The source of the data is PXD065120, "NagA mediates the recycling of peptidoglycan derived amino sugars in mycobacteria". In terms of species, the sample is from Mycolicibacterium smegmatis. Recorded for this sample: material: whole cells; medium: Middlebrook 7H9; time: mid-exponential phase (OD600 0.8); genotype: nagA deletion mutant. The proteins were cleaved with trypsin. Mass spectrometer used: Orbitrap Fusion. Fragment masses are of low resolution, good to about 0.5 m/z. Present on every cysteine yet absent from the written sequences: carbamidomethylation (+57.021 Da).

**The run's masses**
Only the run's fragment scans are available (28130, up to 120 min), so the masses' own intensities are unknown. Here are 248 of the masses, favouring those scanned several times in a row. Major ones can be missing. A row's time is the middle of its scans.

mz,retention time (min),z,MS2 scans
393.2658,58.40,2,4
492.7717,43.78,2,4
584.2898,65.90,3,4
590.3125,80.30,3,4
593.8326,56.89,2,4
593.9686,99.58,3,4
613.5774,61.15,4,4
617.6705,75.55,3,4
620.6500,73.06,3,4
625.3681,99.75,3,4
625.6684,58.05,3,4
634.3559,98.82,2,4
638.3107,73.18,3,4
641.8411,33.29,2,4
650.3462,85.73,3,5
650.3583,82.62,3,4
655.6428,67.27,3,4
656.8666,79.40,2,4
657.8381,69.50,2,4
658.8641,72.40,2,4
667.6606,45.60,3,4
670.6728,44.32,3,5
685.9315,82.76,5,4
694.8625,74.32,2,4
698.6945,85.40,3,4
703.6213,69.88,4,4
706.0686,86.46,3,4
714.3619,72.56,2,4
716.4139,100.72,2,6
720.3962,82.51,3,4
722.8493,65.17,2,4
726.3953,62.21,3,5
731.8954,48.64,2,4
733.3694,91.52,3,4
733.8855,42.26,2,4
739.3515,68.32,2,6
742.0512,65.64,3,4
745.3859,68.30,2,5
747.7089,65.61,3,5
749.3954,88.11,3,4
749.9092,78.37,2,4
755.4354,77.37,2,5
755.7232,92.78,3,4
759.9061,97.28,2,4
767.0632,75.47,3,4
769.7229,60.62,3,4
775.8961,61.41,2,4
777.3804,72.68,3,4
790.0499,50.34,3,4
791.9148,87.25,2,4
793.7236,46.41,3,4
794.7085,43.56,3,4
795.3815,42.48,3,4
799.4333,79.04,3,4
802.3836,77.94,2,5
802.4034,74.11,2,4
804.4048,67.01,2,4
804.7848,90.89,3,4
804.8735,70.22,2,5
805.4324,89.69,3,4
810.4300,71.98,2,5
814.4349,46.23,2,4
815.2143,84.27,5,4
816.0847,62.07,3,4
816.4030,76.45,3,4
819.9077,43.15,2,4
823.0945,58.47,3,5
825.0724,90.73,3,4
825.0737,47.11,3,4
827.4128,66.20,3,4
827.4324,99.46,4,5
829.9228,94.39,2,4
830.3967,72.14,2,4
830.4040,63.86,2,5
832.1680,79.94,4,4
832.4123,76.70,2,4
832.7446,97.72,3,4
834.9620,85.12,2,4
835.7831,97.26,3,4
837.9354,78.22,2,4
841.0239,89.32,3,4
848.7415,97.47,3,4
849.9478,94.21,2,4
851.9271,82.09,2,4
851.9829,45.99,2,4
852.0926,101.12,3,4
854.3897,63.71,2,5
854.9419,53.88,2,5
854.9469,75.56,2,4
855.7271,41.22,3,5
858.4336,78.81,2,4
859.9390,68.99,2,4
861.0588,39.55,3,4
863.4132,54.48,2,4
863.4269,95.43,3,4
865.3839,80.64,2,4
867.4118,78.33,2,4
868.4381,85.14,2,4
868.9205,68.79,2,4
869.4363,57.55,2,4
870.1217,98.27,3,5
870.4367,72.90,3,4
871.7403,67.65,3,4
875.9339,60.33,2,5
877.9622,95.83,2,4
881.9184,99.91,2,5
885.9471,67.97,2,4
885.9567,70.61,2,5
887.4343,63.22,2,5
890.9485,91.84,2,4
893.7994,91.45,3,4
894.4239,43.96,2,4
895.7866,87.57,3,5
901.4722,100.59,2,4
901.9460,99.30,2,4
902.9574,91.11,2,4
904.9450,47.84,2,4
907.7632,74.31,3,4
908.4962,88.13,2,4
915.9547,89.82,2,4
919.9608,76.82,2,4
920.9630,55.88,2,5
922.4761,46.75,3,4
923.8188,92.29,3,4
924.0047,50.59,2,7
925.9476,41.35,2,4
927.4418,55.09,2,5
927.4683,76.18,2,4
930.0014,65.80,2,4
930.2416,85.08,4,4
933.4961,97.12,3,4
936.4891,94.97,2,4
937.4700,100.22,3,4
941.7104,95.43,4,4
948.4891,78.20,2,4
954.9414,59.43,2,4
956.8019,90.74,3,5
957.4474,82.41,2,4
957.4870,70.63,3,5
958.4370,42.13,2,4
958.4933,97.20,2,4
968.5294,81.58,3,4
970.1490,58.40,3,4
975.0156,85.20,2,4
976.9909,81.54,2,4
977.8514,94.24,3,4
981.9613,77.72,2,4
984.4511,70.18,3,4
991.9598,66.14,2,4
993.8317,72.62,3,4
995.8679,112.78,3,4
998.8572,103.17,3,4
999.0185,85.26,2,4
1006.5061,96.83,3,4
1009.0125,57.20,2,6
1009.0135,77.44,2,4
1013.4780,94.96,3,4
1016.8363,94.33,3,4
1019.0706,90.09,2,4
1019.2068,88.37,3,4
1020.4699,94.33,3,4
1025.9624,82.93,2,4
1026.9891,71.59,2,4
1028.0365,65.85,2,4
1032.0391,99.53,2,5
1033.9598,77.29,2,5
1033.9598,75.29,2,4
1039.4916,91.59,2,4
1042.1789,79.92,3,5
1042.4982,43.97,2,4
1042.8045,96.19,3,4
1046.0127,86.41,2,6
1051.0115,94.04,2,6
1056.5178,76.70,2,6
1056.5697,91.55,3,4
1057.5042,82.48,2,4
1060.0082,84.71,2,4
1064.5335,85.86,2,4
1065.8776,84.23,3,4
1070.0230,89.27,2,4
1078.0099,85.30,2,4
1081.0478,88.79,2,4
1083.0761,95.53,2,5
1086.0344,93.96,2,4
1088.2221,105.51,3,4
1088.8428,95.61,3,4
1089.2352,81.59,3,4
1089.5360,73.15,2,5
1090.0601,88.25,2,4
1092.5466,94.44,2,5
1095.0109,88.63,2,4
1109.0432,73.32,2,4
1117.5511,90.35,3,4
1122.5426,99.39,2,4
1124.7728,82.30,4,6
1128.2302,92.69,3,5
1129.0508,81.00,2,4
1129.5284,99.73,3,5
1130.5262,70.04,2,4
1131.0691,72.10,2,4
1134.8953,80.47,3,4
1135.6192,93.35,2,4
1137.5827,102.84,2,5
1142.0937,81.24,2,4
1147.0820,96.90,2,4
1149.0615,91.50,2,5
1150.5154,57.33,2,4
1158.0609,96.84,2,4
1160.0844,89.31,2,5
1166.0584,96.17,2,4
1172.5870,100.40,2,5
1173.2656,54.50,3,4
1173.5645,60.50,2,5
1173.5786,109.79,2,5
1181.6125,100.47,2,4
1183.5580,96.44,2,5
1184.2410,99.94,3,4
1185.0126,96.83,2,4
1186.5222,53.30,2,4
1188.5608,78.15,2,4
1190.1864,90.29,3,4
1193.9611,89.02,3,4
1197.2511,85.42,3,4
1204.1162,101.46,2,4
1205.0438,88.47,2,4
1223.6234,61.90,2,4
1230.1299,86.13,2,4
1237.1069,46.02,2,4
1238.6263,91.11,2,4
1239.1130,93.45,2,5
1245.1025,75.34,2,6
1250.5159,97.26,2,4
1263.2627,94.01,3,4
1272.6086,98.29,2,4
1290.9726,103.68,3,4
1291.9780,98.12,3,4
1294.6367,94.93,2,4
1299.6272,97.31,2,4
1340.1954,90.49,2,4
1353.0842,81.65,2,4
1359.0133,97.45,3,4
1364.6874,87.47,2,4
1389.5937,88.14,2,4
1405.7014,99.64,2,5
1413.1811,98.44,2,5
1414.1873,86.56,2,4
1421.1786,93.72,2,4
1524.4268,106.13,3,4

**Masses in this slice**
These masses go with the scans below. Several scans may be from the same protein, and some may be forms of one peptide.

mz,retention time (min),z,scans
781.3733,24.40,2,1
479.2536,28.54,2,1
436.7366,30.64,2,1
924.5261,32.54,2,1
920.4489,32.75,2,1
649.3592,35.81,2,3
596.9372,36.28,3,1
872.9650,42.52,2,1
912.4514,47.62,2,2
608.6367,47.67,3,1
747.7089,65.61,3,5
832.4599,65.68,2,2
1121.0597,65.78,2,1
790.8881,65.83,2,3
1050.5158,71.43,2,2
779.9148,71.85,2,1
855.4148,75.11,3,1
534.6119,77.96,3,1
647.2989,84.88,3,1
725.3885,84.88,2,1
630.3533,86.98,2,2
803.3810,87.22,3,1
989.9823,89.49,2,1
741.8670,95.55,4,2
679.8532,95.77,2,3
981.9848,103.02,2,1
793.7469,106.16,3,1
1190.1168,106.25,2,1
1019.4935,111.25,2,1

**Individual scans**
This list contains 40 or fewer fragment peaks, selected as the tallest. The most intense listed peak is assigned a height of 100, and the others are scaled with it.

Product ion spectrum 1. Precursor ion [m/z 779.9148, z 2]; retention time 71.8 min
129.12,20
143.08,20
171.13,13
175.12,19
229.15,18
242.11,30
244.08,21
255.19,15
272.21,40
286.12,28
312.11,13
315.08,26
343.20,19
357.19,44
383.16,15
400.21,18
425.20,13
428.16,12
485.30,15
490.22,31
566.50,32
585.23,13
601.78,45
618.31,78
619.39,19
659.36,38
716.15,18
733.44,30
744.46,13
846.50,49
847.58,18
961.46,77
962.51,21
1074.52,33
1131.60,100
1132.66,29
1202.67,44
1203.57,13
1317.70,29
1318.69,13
Peptide matches: {"AGLDAGLDIDKFAPR": "99%"}
Ions assigned: 1131.60 y10 | 618.31 y5 | 961.46 y8 | 846.50 y7 | 601.78 y11^2 | 357.19 b4 | 1202.67 y11 | 272.21 y2 | 659.36 y12^2 | 1074.52 y9 | 566.50 y10^2 | 490.22 y4 | 733.44 y6 | 242.11 b3 | 1132.66 y10 M+1 | 1317.70 y12 | 962.51 y8 M+1 | 129.12 b2 | 343.20 y3 | 619.39 y5 M+1 | 175.12 y1 | 716.15 y13^2 | 400.21 a5 | 847.58 y7 M+1 | 485.30 b6 | 255.19 y2-NH3 | 1203.57 y11 M+1 | 1318.69 y12 M+1 | 744.46 y14^2 | 428.16 b5

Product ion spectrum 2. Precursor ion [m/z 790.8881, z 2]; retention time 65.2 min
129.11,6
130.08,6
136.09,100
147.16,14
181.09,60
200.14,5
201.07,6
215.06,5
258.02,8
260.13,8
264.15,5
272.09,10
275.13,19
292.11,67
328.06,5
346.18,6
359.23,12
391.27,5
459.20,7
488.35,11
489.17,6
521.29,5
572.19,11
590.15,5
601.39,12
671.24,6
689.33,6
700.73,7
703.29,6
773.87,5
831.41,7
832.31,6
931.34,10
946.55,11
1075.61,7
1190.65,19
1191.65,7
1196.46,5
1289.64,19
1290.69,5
Peptide matches: {"YQVDEDTEIEVLK": "99%"}
Ions assigned: 292.11 b2 | 1289.64 y11 | 1190.65 y10 | 275.13 b2-NH3 | 147.16 y1 | 601.39 y5 | 359.23 y3 | 488.35 y4 | 946.55 y8 | 260.13 y2 | 831.41 y7 | 1075.61 y9 | 1191.65 y10 M+1 | 129.11 y1-H2O | 1290.69 y11 M+1 | 391.27 b3 | 264.15 a2

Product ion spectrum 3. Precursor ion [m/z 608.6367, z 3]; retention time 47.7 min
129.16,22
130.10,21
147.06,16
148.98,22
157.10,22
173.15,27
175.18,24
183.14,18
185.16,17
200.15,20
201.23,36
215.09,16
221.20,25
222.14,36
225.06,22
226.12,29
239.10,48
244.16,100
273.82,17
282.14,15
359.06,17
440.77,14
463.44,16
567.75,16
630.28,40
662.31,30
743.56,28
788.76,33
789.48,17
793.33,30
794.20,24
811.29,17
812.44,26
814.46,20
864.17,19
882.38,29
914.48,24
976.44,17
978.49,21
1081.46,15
Peptide matches: {"EVAEHGGMAQAISEGIPK": "80%", "EAVEHGGMAQAISEGIPK": "10%"}
Ions assigned, assuming the first: 244.16 y2 | 630.28 y6 | 201.23 a2 | 793.33 b8-H2O | 662.31 b7-H2O | 882.38 b9 | 226.12 y2-H2O | 743.56 y7 | 129.16 y1-H2O | 814.46 y8 | 811.29 b8 | 789.48 y16-H2O^2 | 215.09 b4^2 | 147.06 y1 | 1081.46 b11 | 282.14 b3-H2O

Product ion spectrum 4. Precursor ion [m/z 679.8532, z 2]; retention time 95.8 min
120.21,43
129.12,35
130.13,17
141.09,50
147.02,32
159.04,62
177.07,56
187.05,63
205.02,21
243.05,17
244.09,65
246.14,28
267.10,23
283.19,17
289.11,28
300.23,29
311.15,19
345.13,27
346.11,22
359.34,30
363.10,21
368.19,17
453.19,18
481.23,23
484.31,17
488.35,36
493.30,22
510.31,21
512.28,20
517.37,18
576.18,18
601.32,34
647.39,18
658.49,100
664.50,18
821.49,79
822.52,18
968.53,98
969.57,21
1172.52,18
Peptide matches: {"GEGFFYGIELVK": "99%"}
Ions assigned: 658.49 y6 | 968.53 y8 | 821.49 y7 | 244.09 b3 | 187.05 b2 | 159.04 a2 | 120.21 F immonium | 488.35 y4 | 129.12 y1-H2O | 601.32 y5 | 147.02 y1 | 359.34 y3 | 246.14 y2 | 969.57 y8 M+1 | 363.10 a4 | 510.31 a5 | 1172.52 y10 | 822.52 y7 M+1

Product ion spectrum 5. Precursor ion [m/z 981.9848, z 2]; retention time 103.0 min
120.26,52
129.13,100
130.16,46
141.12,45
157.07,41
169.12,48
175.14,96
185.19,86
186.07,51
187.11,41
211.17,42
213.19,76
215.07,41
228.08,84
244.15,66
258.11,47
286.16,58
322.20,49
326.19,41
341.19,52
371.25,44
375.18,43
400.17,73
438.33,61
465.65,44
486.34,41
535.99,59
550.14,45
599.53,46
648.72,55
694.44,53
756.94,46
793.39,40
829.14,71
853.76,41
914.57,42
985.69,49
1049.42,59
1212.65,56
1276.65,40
Peptide matches: {"VQGDVGMAGVAIDSILDM[Oxidation]R": "90%"}
Ions assigned: 175.14 y1 | 228.08 b2 | 400.17 b4 | 1049.42 y9 | 322.20 y2 | 550.14 y4 | 914.57 b10 | 157.07 y1-H2O | 1276.65 y12

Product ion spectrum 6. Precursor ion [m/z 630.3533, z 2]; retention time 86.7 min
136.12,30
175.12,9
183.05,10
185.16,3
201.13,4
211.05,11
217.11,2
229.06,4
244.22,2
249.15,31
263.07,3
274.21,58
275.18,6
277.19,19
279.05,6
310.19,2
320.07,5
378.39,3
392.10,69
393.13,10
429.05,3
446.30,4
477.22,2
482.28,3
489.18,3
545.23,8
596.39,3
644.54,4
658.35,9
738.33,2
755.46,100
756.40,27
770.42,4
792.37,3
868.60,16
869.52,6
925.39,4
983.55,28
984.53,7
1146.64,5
Peptide matches: {"LYDLPIVGDVR": "99%"}
Ions assigned: 755.46 y7 | 392.10 b3 | 274.21 y2 | 249.15 a2 | 136.12 Y immonium | 983.55 y9 | 756.40 y7 M+1 | 277.19 b2 | 868.60 y8 | 393.13 b3 M+1 | 658.35 y6 | 175.12 y1 | 545.23 y5 | 984.53 y9 M+1 | 869.52 y8 M+1 | 1146.64 y10 | 446.30 y4 | 378.39 y7^2 | 477.22 a4

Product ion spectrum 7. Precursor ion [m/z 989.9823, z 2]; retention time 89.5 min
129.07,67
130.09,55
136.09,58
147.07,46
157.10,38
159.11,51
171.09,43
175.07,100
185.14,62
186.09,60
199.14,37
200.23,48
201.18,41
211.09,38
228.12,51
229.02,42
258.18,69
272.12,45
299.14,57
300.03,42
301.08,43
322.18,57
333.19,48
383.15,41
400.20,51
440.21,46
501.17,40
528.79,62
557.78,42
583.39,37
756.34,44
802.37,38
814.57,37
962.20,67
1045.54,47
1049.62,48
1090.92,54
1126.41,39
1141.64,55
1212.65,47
Compared with scan 5, this peptide measures about 16.00 Da heavier. The peaks in common include that scan's b2, b4, y1, y2 and y9.
Peptide matches: {"VQGDVGM[Oxidation]AGVAIDSILDM[Oxidation]R": "90%"}
Ions assigned: 175.07 y1 | 322.18 y2 | 400.20 b4 | 228.12 b2 | 1049.62 y9 | 200.23 a2 | 756.34 b8-H2O | 383.15 b4-NH3 | 211.09 b2-NH3 | 157.10 y1-H2O

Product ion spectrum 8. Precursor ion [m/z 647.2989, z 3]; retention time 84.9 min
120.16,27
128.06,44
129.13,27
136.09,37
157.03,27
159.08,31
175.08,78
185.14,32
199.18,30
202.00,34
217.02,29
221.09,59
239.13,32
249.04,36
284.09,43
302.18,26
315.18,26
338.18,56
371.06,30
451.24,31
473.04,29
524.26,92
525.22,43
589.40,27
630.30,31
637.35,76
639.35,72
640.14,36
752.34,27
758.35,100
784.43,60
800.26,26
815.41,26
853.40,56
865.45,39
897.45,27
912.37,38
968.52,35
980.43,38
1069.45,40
Peptide matches: {"HTDFEAGLTDTIDWYR": "99%"}
Ions assigned: 758.35 b7 | 524.26 y3 | 175.08 y1 | 639.35 y4 | 221.09 b2-H2O | 338.18 y2 | 853.40 y6 | 525.22 y3 M+1 | 1069.45 y8 | 136.09 Y immonium | 968.52 y7 | 239.13 b2 | 630.30 b5 | 159.08 W immonium | 157.03 y1-H2O | 752.34 y5

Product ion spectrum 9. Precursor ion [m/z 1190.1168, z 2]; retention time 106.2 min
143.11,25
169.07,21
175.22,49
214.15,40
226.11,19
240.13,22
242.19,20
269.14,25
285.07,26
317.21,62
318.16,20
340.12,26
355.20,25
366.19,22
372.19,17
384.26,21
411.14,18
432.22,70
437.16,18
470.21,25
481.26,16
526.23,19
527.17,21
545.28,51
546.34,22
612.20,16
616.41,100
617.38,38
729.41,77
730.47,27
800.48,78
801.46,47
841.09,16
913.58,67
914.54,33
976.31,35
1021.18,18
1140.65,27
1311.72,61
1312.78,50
Peptide matches: {"AAAASGPAGEDGLGNNLLALAIDAAR": "99%"}
Ions assigned: 616.41 y6 | 800.48 y8 | 729.41 y7 | 432.22 y4 | 913.58 y9 | 317.21 y3 | 1311.72 y13 | 545.28 y5 | 1312.78 y13 M+1 | 175.22 y1 | 801.46 y8 M+1 | 214.15 b3 | 617.38 y6 M+1 | 976.31 y20^2 | 914.54 y9 M+1 | 1140.65 y11 | 730.47 y7 M+1 | 285.07 b4 | 143.11 b2 | 355.20 b5-NH3 | 546.34 y5 M+1 | 526.23 b7 | 411.14 b6-H2O | 372.19 b5

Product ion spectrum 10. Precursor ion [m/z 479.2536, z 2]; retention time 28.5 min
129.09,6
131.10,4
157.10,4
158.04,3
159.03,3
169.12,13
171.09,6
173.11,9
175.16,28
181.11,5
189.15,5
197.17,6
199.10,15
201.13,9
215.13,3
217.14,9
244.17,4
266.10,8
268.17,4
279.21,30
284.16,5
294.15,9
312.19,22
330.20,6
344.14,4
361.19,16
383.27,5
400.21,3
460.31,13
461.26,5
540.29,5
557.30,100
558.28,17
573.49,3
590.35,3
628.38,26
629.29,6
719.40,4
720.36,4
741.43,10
Peptide matches: {"ESLAPVADR": "99%"}
Ions assigned: 557.30 y5 | 279.21 y5^2 | 175.16 y1 | 628.38 y6 | 312.19 b3-H2O | 558.28 y5 M+1 | 361.19 y3 | 199.10 b2-H2O | 460.31 y4 | 741.43 y7 | 217.14 b2 | 330.20 b3 | 629.29 y6 M+1 | 383.27 b4-H2O | 540.29 y5-NH3 | 461.26 y4 M+1 | 189.15 a2 | 344.14 y3-NH3 | 157.10 y1-H2O

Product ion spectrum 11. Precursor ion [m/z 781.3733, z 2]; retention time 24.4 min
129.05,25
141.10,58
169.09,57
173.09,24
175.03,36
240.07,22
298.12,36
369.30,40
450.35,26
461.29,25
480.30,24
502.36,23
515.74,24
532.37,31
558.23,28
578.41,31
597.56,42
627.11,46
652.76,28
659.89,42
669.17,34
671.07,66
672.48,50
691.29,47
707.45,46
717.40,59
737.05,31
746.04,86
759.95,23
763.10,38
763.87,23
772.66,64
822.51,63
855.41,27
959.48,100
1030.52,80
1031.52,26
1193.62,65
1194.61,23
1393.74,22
Peptide matches: {"APAEYAHDEKAFGR": "99%"}
Ions assigned: 959.48 y8 | 746.04 y13^2 | 1030.52 y9 | 1193.62 y10 | 772.66 parent-H2O^2 | 822.51 y7 | 141.10 a2 | 169.09 b2 | 707.45 y6 | 597.56 y10^2 | 369.30 b4 | 175.03 y1 | 578.41 y5 | 532.37 b5 | 652.76 y11-H2O^2 | 855.41 b8 | 450.35 y4 | 1031.52 y9 M+1 | 480.30 y8^2 | 515.74 y9^2 | 1194.61 y10 M+1 | 240.07 b3 | 1393.74 y12

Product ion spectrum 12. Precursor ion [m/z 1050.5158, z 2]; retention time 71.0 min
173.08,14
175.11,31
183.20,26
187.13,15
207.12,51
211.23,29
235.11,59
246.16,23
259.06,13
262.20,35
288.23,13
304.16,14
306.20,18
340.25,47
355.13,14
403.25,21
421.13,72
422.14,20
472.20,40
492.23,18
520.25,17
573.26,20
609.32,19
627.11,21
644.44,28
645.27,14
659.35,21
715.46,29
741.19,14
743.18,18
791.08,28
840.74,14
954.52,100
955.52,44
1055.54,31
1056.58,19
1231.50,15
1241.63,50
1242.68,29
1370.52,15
Peptide matches: {"SFADVPLEGETPAAAATPEAR": "99%"}
Ions assigned: 954.52 y10 | 421.13 b4 | 235.11 b2 | 207.12 a2 | 1241.63 y13 | 955.52 y10 M+1 | 472.20 y4 | 1055.54 y11 | 175.11 y1 | 715.46 y7 | 1242.68 y13 M+1 | 791.08 y16^2 | 644.44 y6 | 246.16 y2 | 403.25 b4-H2O | 422.14 b4 M+1 | 573.26 y5 | 1056.58 y11 M+1 | 306.20 b3 | 492.23 a5 | 520.25 b5 | 1370.52 y14 | 645.27 y6 M+1 | 840.74 y17^2 | 288.23 b3-H2O

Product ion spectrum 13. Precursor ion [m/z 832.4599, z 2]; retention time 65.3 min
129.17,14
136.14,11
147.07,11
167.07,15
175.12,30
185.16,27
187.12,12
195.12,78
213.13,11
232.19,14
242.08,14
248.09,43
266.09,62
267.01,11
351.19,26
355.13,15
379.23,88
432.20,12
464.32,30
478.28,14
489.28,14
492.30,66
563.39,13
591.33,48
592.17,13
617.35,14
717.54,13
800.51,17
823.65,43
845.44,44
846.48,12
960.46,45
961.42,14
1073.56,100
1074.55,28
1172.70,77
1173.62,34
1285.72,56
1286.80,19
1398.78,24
Peptide matches: {"HGALLVLDEVQTGVGR": "99%"}
Ions assigned: 1073.56 y10 | 379.23 b4 | 195.12 b2 | 1172.70 y11 | 492.30 b5 | 266.09 b3 | 1285.72 y12 | 591.33 b6 | 960.46 y9 | 845.44 y8 | 248.09 b3-H2O | 823.65 parent-H2O^2 | 1173.62 y11 M+1 | 175.12 y1 | 464.32 a5 | 1074.55 y10 M+1 | 351.19 a4 | 1398.78 y13 | 1286.80 y12 M+1 | 167.07 a2 | 489.28 y5 | 617.35 y6 | 961.42 y9 M+1 | 232.19 y2 | 592.17 b6 M+1 | 563.39 a6 | 846.48 y8 M+1

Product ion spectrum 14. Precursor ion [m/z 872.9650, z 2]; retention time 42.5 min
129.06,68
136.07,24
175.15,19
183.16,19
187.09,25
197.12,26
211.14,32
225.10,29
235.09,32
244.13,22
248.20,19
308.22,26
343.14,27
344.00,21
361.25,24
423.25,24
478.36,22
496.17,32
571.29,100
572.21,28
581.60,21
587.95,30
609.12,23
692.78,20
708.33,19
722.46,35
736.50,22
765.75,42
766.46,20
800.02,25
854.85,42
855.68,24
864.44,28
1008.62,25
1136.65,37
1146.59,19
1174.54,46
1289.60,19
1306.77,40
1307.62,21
Peptide matches: {"TLSHGIEELGHPLVDK": "99%"}
Ions assigned: 571.29 y5 | 129.06 y1-H2O | 1174.54 b11 | 765.75 y7 or y14^2 | 1306.77 y12 | 1136.65 y10 | 722.46 y13^2 | 496.17 b5 | 587.95 b11^2 | 572.21 y5 M+1 | 343.14 y3-H2O | 197.12 b2-H2O | 187.09 a2 | 800.02 b15^2 | 361.25 y3 | 244.13 y2-H2O | 478.36 b5-H2O | 1307.62 y12 M+1 | 708.33 y6 | 1146.59 a11

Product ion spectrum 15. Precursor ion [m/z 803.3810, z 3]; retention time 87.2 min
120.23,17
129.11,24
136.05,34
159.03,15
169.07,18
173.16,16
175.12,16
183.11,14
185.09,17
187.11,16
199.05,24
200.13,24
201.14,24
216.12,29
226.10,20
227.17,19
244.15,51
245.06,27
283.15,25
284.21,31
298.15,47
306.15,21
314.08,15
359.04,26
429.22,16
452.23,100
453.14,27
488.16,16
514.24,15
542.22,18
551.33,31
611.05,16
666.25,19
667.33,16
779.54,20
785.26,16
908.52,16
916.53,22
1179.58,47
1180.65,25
Peptide matches: {"NEDEPAEMLSIGDVEIDVPAHK": "99%"}
Ions assigned: 452.23 y4 | 244.15 b2 | 1179.58 y11 | 551.33 y5 | 284.21 y2 | 216.12 a2 | 453.14 y4 M+1 | 359.04 b3 | 1180.65 y11 M+1 | 129.11 y1-H2O | 916.53 b8 | 779.54 y7 | 226.10 b2-H2O | 666.25 y6 | 542.22 y15^3 | 908.52 y8 | 785.26 b7 | 488.16 b4

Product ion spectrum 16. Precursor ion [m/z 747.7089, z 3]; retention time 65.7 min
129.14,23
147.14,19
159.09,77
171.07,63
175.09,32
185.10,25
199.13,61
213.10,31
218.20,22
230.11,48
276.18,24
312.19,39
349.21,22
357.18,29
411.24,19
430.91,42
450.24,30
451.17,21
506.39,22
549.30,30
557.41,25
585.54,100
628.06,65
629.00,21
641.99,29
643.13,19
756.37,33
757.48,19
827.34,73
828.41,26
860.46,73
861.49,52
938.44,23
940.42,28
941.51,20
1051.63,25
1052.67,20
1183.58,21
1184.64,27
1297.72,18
Peptide matches: {"TGAFFAHQHDGIVPDVVTMAK": "99%"}
Ions assigned: 585.54 b11^2 | 159.09 b2 | 860.46 y8 | 230.11 b3 | 430.91 b8^2 or y8^2 | 175.09 y3^2 | 450.24 y4 | 549.30 y5 | 641.99 b12^2 | 938.44 b18-NH3^2 or b18-H2O^2 | 129.14 y1-H2O | 349.21 y3 | 218.20 y2 | 147.14 y1

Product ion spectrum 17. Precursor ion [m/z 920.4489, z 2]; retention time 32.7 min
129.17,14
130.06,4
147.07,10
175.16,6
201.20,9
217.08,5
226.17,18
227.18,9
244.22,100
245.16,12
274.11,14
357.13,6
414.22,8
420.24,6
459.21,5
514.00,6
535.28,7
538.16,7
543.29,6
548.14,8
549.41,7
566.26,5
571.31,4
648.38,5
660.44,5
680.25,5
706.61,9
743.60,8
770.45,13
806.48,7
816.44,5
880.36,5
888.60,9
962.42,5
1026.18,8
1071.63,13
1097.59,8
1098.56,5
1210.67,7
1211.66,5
Peptide matches: {"EVAEHGGM[Oxidation]AQAISEGIPK": "99%"}
Ions assigned: 244.22 y2 | 226.17 y2-H2O | 129.17 y1-H2O | 147.07 y1 | 201.20 a2 | 706.61 y14^2 | 743.60 y7 | 548.14 b5-H2O | 414.22 y4 | 1097.59 b11 | 806.48 y16^2 | 538.16 a5 | 1210.67 b12 | 543.29 y5 | 357.13 y3 | 1211.66 b12 M+1 | 1098.56 b11 M+1 | 566.26 b5 | 680.25 b7 | 880.36 b9-H2O

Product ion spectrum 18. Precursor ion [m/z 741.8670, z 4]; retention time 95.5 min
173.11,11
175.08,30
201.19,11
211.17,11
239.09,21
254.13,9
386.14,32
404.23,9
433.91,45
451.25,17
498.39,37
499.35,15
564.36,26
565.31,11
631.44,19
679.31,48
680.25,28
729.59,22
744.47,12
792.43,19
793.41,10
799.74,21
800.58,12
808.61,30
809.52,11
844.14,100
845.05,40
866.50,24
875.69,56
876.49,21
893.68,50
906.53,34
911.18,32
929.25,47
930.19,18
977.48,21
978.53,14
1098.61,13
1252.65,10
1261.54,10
Peptide matches: {"TVFGHGYTFGGHPVSAAVAMANLDIFER": "99%"}
Ions assigned: 844.14 b17^2 | 893.68 b18^2 | 679.31 y5 | 929.25 b19^2 | 906.53 y7 | 175.08 y1 | 808.61 b16^2 or y23^3 | 564.36 y4 | 729.59 b14^2 | 977.48 y8 | 792.43 y6 | 631.44 b12^2 | 451.25 y3 | 978.53 y8 M+1 | 565.31 y4 M+1 | 173.11 a2 | 201.19 b2 | 793.41 y6 M+1 | 1261.54 b12

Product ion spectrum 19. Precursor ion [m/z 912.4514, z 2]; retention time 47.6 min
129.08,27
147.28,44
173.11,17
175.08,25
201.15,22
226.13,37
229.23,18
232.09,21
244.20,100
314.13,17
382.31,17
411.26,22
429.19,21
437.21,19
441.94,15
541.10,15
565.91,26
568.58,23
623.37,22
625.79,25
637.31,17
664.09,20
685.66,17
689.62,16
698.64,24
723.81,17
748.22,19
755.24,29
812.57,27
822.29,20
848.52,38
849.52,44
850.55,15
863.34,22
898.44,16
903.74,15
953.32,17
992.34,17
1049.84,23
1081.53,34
Relative to scan 17, this peptide measures about 15.99 Da lighter. Shared peaks include that scan's y1 and y2. Shifted by that mass, divided by the ion's charge: scan 17's b11 to 1081.53, y14^2 to 698.64.
Peptide matches: {"EVAEHGGMAQAISEGIPK": "90%"}
Ions assigned: 244.20 y2 | 147.28 y1 | 226.13 y2-H2O | 1081.53 b11 | 129.08 y1-H2O | 698.64 y14^2 | 201.15 a2 | 623.37 b6 | 411.26 b4-H2O | 429.19 b4 | 229.23 b2 | 903.74 parent-H2O^2 | 441.94 b9^2

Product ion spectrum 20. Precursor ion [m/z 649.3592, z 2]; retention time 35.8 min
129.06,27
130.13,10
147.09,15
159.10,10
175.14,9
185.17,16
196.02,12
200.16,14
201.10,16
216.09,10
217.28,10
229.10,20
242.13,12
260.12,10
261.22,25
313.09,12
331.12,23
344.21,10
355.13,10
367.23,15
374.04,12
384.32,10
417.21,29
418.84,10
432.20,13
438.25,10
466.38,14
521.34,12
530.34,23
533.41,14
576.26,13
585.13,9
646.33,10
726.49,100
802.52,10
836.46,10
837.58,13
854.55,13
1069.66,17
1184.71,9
Peptide matches: {"IDSGAQPVIGVNK": "99%"}
Ions assigned: 726.49 y7 | 417.21 y4 | 129.06 y1-H2O | 261.22 y2 | 530.34 y5 | 229.10 b2 | 1069.66 y11 | 201.10 a2 | 147.09 y1 | 854.55 y8 | 355.13 b4-H2O | 1184.71 y12

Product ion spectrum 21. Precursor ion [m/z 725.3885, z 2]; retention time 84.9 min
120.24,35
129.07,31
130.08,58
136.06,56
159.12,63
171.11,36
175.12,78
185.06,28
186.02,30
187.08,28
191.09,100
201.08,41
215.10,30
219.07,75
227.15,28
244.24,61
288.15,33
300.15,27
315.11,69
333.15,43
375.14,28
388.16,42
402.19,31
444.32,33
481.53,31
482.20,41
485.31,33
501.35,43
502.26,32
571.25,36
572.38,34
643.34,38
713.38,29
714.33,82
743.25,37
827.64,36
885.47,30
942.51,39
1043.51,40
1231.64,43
Peptide matches: {"AFSTTDIAAAIGGVR": "99%"}
Ions assigned: 191.09 a2 | 714.33 y8 | 175.12 y1 | 219.07 b2 | 1231.64 y13 | 501.35 y5 | 388.16 y4 | 201.08 b2-H2O | 1043.51 y11 | 942.51 y10 | 643.34 y7 | 827.64 y9 | 120.24 F immonium | 288.15 b3-H2O

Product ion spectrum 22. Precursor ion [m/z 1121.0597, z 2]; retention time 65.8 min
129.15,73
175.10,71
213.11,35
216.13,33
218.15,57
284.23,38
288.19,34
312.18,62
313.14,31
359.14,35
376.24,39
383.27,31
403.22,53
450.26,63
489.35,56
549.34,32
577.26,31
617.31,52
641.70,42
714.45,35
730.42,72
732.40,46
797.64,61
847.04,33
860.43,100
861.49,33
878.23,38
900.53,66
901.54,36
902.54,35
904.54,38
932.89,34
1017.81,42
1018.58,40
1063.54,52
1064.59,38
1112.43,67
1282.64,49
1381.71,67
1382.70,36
The same neutral mass as scan 16, at another charge and at about the same time. The peaks in common include scan 16's y2, y4 and y5.
Peptide matches: {"TGAFFAHQHDGIVPDVVTMAK": "99%"}
Ions assigned: 860.43 y8 or b8 | 129.15 y1-H2O | 1381.71 y13 | 450.26 y4 | 218.15 y2 | 1282.64 b12 | 732.40 b7 | 1382.70 y13 M+1 | 714.45 b7-H2O | 359.14 b4-H2O | 847.04 b16^2 | 549.34 y5 | 577.26 b6-H2O

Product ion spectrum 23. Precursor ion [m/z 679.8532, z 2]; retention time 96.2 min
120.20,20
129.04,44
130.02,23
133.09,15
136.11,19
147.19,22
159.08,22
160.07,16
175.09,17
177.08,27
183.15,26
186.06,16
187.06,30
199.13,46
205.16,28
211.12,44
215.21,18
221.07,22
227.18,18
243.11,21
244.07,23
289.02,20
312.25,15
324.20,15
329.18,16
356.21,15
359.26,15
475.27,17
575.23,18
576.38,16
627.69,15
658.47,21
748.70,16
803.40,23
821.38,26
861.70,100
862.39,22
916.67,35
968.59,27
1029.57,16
The same precursor as scan 4 and at about the same time. Shared peaks include scan 4's b2, b3, y1, y3, y6, y7 and y8.
Peptide matches: {"GEGFFYGIELVK": "99%"}
Ions assigned: 129.04 y1-H2O | 187.06 b2 | 968.59 y8 | 821.38 y7 | 244.07 b3 | 147.19 y1 | 159.08 a2 | 658.47 y6 | 120.20 F immonium | 136.11 Y immonium | 359.26 y3

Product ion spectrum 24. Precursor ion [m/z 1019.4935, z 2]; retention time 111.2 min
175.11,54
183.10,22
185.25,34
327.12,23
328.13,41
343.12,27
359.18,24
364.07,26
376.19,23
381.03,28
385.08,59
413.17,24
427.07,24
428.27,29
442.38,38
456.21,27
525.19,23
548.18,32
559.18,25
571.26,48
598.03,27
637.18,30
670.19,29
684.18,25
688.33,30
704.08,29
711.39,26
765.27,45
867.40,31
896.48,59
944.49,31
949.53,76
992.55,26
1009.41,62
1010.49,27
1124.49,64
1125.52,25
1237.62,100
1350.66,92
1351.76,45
Peptide matches: {"ETDGADVILDIMGAAYLDR": "90%"}
Ions assigned: 1237.62 y11 | 1350.66 y12 | 1124.49 y10 | 1009.41 y9 | 385.08 b4-H2O | 896.48 y8 | 175.11 y1 | 571.26 b6-H2O | 765.27 y7 | 1351.76 y12 M+1 | 328.13 b3-H2O | 688.33 b7 | 637.18 y5 | 670.19 b7-H2O | 456.21 b5-H2O | 992.55 y9-NH3 | 1125.52 y10 M+1

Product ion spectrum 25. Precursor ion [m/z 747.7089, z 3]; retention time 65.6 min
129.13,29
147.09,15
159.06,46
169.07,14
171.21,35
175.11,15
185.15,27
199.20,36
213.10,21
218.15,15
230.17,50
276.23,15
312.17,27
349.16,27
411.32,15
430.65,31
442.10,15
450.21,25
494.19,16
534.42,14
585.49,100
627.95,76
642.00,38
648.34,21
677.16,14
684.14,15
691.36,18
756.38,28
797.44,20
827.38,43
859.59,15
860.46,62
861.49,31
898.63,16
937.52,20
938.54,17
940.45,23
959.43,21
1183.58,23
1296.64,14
The same precursor as scan 16 and at about the same time. Shared peaks include scan 16's b11^2, b12^2, y1, y2, y3, y3^2, y4 and y8.
Peptide matches: {"TGAFFAHQHDGIVPDVVTMAK": "99%"}
Ions assigned: 585.49 b11^2 | 860.46 y8 | 230.17 b3 | 159.06 b2 | 642.00 b12^2 | 861.49 y8 M+1 | 430.65 b8^2 or y8^2 | 129.13 y1-H2O | 349.16 y3 | 450.21 y4 | 213.10 b3-NH3 | 648.34 y6 | 959.43 y9 | 797.44 b15^2 | 691.36 y13^2 or b13^2 | 859.59 y16^2 | 175.11 y3^2 | 147.09 y1 | 218.15 y2

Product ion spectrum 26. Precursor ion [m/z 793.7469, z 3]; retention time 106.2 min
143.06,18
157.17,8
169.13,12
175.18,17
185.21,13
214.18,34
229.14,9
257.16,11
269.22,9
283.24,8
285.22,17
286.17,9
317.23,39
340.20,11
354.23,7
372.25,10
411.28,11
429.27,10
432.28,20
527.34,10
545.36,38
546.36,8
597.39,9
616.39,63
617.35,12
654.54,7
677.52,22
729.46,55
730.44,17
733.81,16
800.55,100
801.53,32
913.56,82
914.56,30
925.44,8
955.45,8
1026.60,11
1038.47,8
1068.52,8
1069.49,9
The same neutral mass as scan 9, at another charge and at about the same time. Shared peaks include scan 9's y1, y3, y4, y5, y6, y7, y8 and y9.
Peptide matches: {"AAAASGPAGEDGLGNNLLALAIDAAR": "99%"}
Ions assigned: 800.55 y8 | 913.56 y9 | 616.39 y6 | 729.46 y7 | 317.23 y3 | 545.36 y5 | 214.18 b3 | 801.53 y8 M+1 | 914.56 y9 M+1 | 677.52 b16^2 | 432.28 y4 | 143.06 b2 | 285.22 b4 | 175.18 y1 | 730.44 y7 M+1 | 733.81 b17^2 | 617.35 y6 M+1 | 411.28 b6-H2O | 1026.60 y10 | 429.27 b6 | 527.34 y5-H2O | 372.25 b5 | 597.39 b8 | 229.14 y2-NH3 | 157.17 y1-H2O | 1068.52 b13 | 955.45 b12 | 546.36 y5 M+1 | 354.23 b5-H2O | 654.54 b9

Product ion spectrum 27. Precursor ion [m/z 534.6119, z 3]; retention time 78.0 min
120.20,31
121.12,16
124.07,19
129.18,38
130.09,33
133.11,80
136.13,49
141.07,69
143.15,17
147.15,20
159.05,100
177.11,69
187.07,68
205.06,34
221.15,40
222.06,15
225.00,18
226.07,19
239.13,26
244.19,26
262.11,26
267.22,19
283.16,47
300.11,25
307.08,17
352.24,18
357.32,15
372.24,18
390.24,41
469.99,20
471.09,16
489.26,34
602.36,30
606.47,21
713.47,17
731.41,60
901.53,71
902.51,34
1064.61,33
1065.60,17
Compared with scan 4, the neutral mass is about 243.12 Da heavier. The peaks in common include that scan's b2 and y1. Shifted by that mass: scan 4's y2 to 489.26 (y4 here), y3 to 602.36 (y5 here), y4 to 731.41 (y6 here), y6 to 901.53 (y8 here), y7 to 1064.61 (y9 here).
Peptide matches: {"GEGFFYGIELVKDK": "99%"}
Ions assigned: 159.05 a2 | 901.53 y8 | 187.07 b2 | 731.41 y6 | 136.13 Y immonium | 390.24 y3 | 129.18 y1-H2O | 489.26 y4 | 902.51 y8 M+1 | 1064.61 y9 | 120.20 F immonium | 602.36 y5 | 244.19 b3 or y2-H2O | 262.11 y2 | 606.47 y10^2 | 147.15 y1 | 226.07 b3-H2O | 372.24 y3-H2O | 1065.60 y9 M+1 | 713.47 y6-H2O

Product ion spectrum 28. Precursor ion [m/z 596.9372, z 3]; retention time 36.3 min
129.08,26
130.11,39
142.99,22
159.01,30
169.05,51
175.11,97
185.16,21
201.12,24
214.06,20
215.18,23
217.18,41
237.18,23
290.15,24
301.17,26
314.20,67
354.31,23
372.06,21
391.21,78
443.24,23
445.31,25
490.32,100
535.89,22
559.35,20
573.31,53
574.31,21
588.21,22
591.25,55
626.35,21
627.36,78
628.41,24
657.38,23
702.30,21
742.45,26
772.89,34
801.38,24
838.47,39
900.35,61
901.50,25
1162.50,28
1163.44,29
Peptide matches: {"LMGRDPDDFDHVTDR": "99%"}
Ions assigned: 490.32 y4 | 175.11 y1 | 627.36 y5 | 391.21 y3 | 314.20 y5^2 | 900.35 b8 | 591.25 parent-H2O^3 | 573.31 b5 | 217.18 a2 | 838.47 y14^2 | 772.89 y13^2 | 1162.50 b10 | 742.45 y6 | 445.31 y7^2 | 901.50 b8 M+1 | 628.41 y5 M+1 | 290.15 y2 | 657.38 y11-H2O^2 | 574.31 b5 M+1 | 559.35 y14^3

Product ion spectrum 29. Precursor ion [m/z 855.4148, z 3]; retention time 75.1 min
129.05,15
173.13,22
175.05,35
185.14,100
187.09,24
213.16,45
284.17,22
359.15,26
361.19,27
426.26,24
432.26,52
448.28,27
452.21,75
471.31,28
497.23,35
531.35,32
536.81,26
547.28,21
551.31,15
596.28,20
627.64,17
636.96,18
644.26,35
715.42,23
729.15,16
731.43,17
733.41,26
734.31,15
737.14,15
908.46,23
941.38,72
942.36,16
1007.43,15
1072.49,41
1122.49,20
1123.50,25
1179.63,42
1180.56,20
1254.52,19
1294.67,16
Compared with scan 15, the neutral mass is about 156.10 Da heavier. Shared peaks include scan 15's y2, y4, y5, y8 and y11. Shifted by that mass: scan 15's b4 to 644.26 (b5 here), b7 to 941.38 (b8 here), b8 to 1072.49 (b9 here).
Peptide matches: {"RNEDEPAEMLSIGDVEIDVPAHK": "99%"}
Ions assigned: 452.21 y4 | 941.38 b8 | 1179.63 y11 | 1072.49 b9 | 497.23 b4-H2O | 644.26 b5 | 471.31 b8^2 | 536.81 b9^2 | 908.46 y8 | 284.17 y2 | 1122.49 y10 | 1180.56 y11 M+1 | 1254.52 b11-H2O | 636.96 b11^2 | 942.36 b8 M+1 | 129.05 y1-H2O or a1 | 551.31 y5 | 1007.43 b18^2 or y9

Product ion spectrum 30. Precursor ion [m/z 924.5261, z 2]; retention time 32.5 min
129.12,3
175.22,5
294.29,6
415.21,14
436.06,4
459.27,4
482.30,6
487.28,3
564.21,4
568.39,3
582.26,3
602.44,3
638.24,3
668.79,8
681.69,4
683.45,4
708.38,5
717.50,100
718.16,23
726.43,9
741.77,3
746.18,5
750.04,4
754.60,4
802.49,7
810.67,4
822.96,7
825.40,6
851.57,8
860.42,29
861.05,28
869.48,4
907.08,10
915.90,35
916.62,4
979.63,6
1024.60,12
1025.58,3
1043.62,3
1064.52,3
Peptide matches: {"AGVIATSLRPRPVDGPGGK": "99%"}
Ions assigned: 717.50 b14^2 | 915.90 parent-H2O^2 | 860.42 y17^2 | 415.21 y5 | 726.43 y8 | 979.63 y10 | 708.38 y8-H2O | 869.48 b9 | 754.60 y15^2 | 568.39 y11^2 | 582.26 b7-H2O

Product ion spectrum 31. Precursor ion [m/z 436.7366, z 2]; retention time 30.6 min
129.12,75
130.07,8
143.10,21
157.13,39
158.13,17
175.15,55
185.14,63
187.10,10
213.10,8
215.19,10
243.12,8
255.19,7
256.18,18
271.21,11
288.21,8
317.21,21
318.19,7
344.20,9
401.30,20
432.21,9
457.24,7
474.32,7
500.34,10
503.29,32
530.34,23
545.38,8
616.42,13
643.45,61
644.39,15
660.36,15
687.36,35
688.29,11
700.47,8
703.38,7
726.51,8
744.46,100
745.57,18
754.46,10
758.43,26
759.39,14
Peptide matches: {"LVDAMAPR": "99%"}
Ions assigned: 185.14 a2 | 175.15 y1 | 157.13 y1-H2O | 530.34 b5 | 660.36 y6 | 545.38 y5 | 213.10 b2 | 457.24 y4-NH3 | 474.32 y4 | 255.19 y2-NH3

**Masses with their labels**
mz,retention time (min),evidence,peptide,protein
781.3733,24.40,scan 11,APAEYAHDEKAFGR,Aminotransferase class III (I7F950)
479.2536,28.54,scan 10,ESLAPVADR,rmlB
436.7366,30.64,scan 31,LVDAMAPR,SAM-dependent methyltransferase (A0QXU6)
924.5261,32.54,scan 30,AGVIATSLRPRPVDGPGGK,Quinone oxidoreductase (A0R5Y8)
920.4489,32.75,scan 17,EVAEHGGM[Oxidation]AQAISEGIPK,Probable methylmalonyl-CoA mutase large subunit (A0QX36)
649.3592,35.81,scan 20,IDSGAQPVIGVNK,Probable methylmalonyl-CoA mutase large subunit (A0QX36)
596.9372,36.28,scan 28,LMGRDPDDFDHVTDR,rmlB
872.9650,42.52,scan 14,TLSHGIEELGHPLVDK,argD
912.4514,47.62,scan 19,EVAEHGGMAQAISEGIPK,Probable methylmalonyl-CoA mutase large subunit (A0QX36)
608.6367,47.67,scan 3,EVAEHGGMAQAISEGIPK (uncertain),"Probable methylmalonyl-CoA mutase large subunit (A0QX36), if the peptide is right"
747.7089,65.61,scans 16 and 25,TGAFFAHQHDGIVPDVVTMAK,argD
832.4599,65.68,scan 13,HGALLVLDEVQTGVGR,argD
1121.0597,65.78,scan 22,TGAFFAHQHDGIVPDVVTMAK,argD
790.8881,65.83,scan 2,YQVDEDTEIEVLK,Probable methylmalonyl-CoA mutase large subunit (A0QX36)
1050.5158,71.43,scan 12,SFADVPLEGETPAAAATPEAR,Probable methylmalonyl-CoA mutase large subunit (A0QX36)
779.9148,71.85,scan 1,AGLDAGLDIDKFAPR,Probable methylmalonyl-CoA mutase large subunit (A0QX36)
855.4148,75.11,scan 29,RNEDEPAEMLSIGDVEIDVPAHK,mtrA
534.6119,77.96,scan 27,GEGFFYGIELVKDK,Aminotransferase class III (I7F950)
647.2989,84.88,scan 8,HTDFEAGLTDTIDWYR,rmlB
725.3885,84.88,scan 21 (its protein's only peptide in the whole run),AFSTTDIAAAIGGVR,Shikimate/quinate 5-dehydrogenase (I7GFC7) (rests on one peptide)
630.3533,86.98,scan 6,LYDLPIVGDVR,Aminotransferase class III (I7F950)
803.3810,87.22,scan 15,NEDEPAEMLSIGDVEIDVPAHK,mtrA
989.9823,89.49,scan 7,VQGDVGM[Oxidation]AGVAIDSILDM[Oxidation]R,Probable methylmalonyl-CoA mutase large subunit (A0QX36)
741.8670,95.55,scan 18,TVFGHGYTFGGHPVSAAVAMANLDIFER,Aminotransferase class III (I7F950)
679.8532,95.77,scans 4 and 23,GEGFFYGIELVK,Aminotransferase class III (I7F950)
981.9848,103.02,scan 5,VQGDVGMAGVAIDSILDM[Oxidation]R,Probable methylmalonyl-CoA mutase large subunit (A0QX36)
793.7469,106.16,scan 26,AAAASGPAGEDGLGNNLLALAIDAAR,Probable methylmalonyl-CoA mutase large subunit (A0QX36)
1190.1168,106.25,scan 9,AAAASGPAGEDGLGNNLLALAIDAAR,Probable methylmalonyl-CoA mutase large subunit (A0QX36)
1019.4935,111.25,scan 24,ETDGADVILDIMGAAYLDR,Quinone oxidoreductase (A0R5Y8)

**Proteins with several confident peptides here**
- Scans 1, 2, 5, 7, 9, 12, 17, 19, 20 and 26: 7 peptides of Probable methylmalonyl-CoA mutase large subunit (MSMEG_3159, A0QX36). These scans cover residues 11-31, 149-167, 286-300, 443-460, 474-499 and 535-560 of its 751 residues. Scan 3 may belong here too.
- Scans 4, 6, 11, 18, 23 and 27: 5 peptides of Aminotransferase class III (MSMEI_1623, I7F950). These scans cover residues 196-209, 322-349 and 370-394 of its 465 residues.
- Scans 8, 10 and 28: 3 peptides of dTDP-glucose 4,6-dehydratase (rmlB, A0QSK6). These scans cover residues 42-50, 256-270 and 294-309 of its 331 residues.
- Scans 13, 14, 16, 22 and 25: 3 peptides of Acetylornithine aminotransferase (argD, A0QYS9). These scans cover residues 207-243 and 305-320 of its 390 residues.
- Scans 15 and 29: 2 peptides of DNA-binding response regulator MtrA (mtrA, A0QTK2). These scans cover residues 122-144 of its 228 residues.
- Scans 24 and 30: 2 peptides of Quinone oxidoreductase (MSMEG_6362, A0R5Y8). These scans cover residues 200-218 and 252-270 of its 325 residues.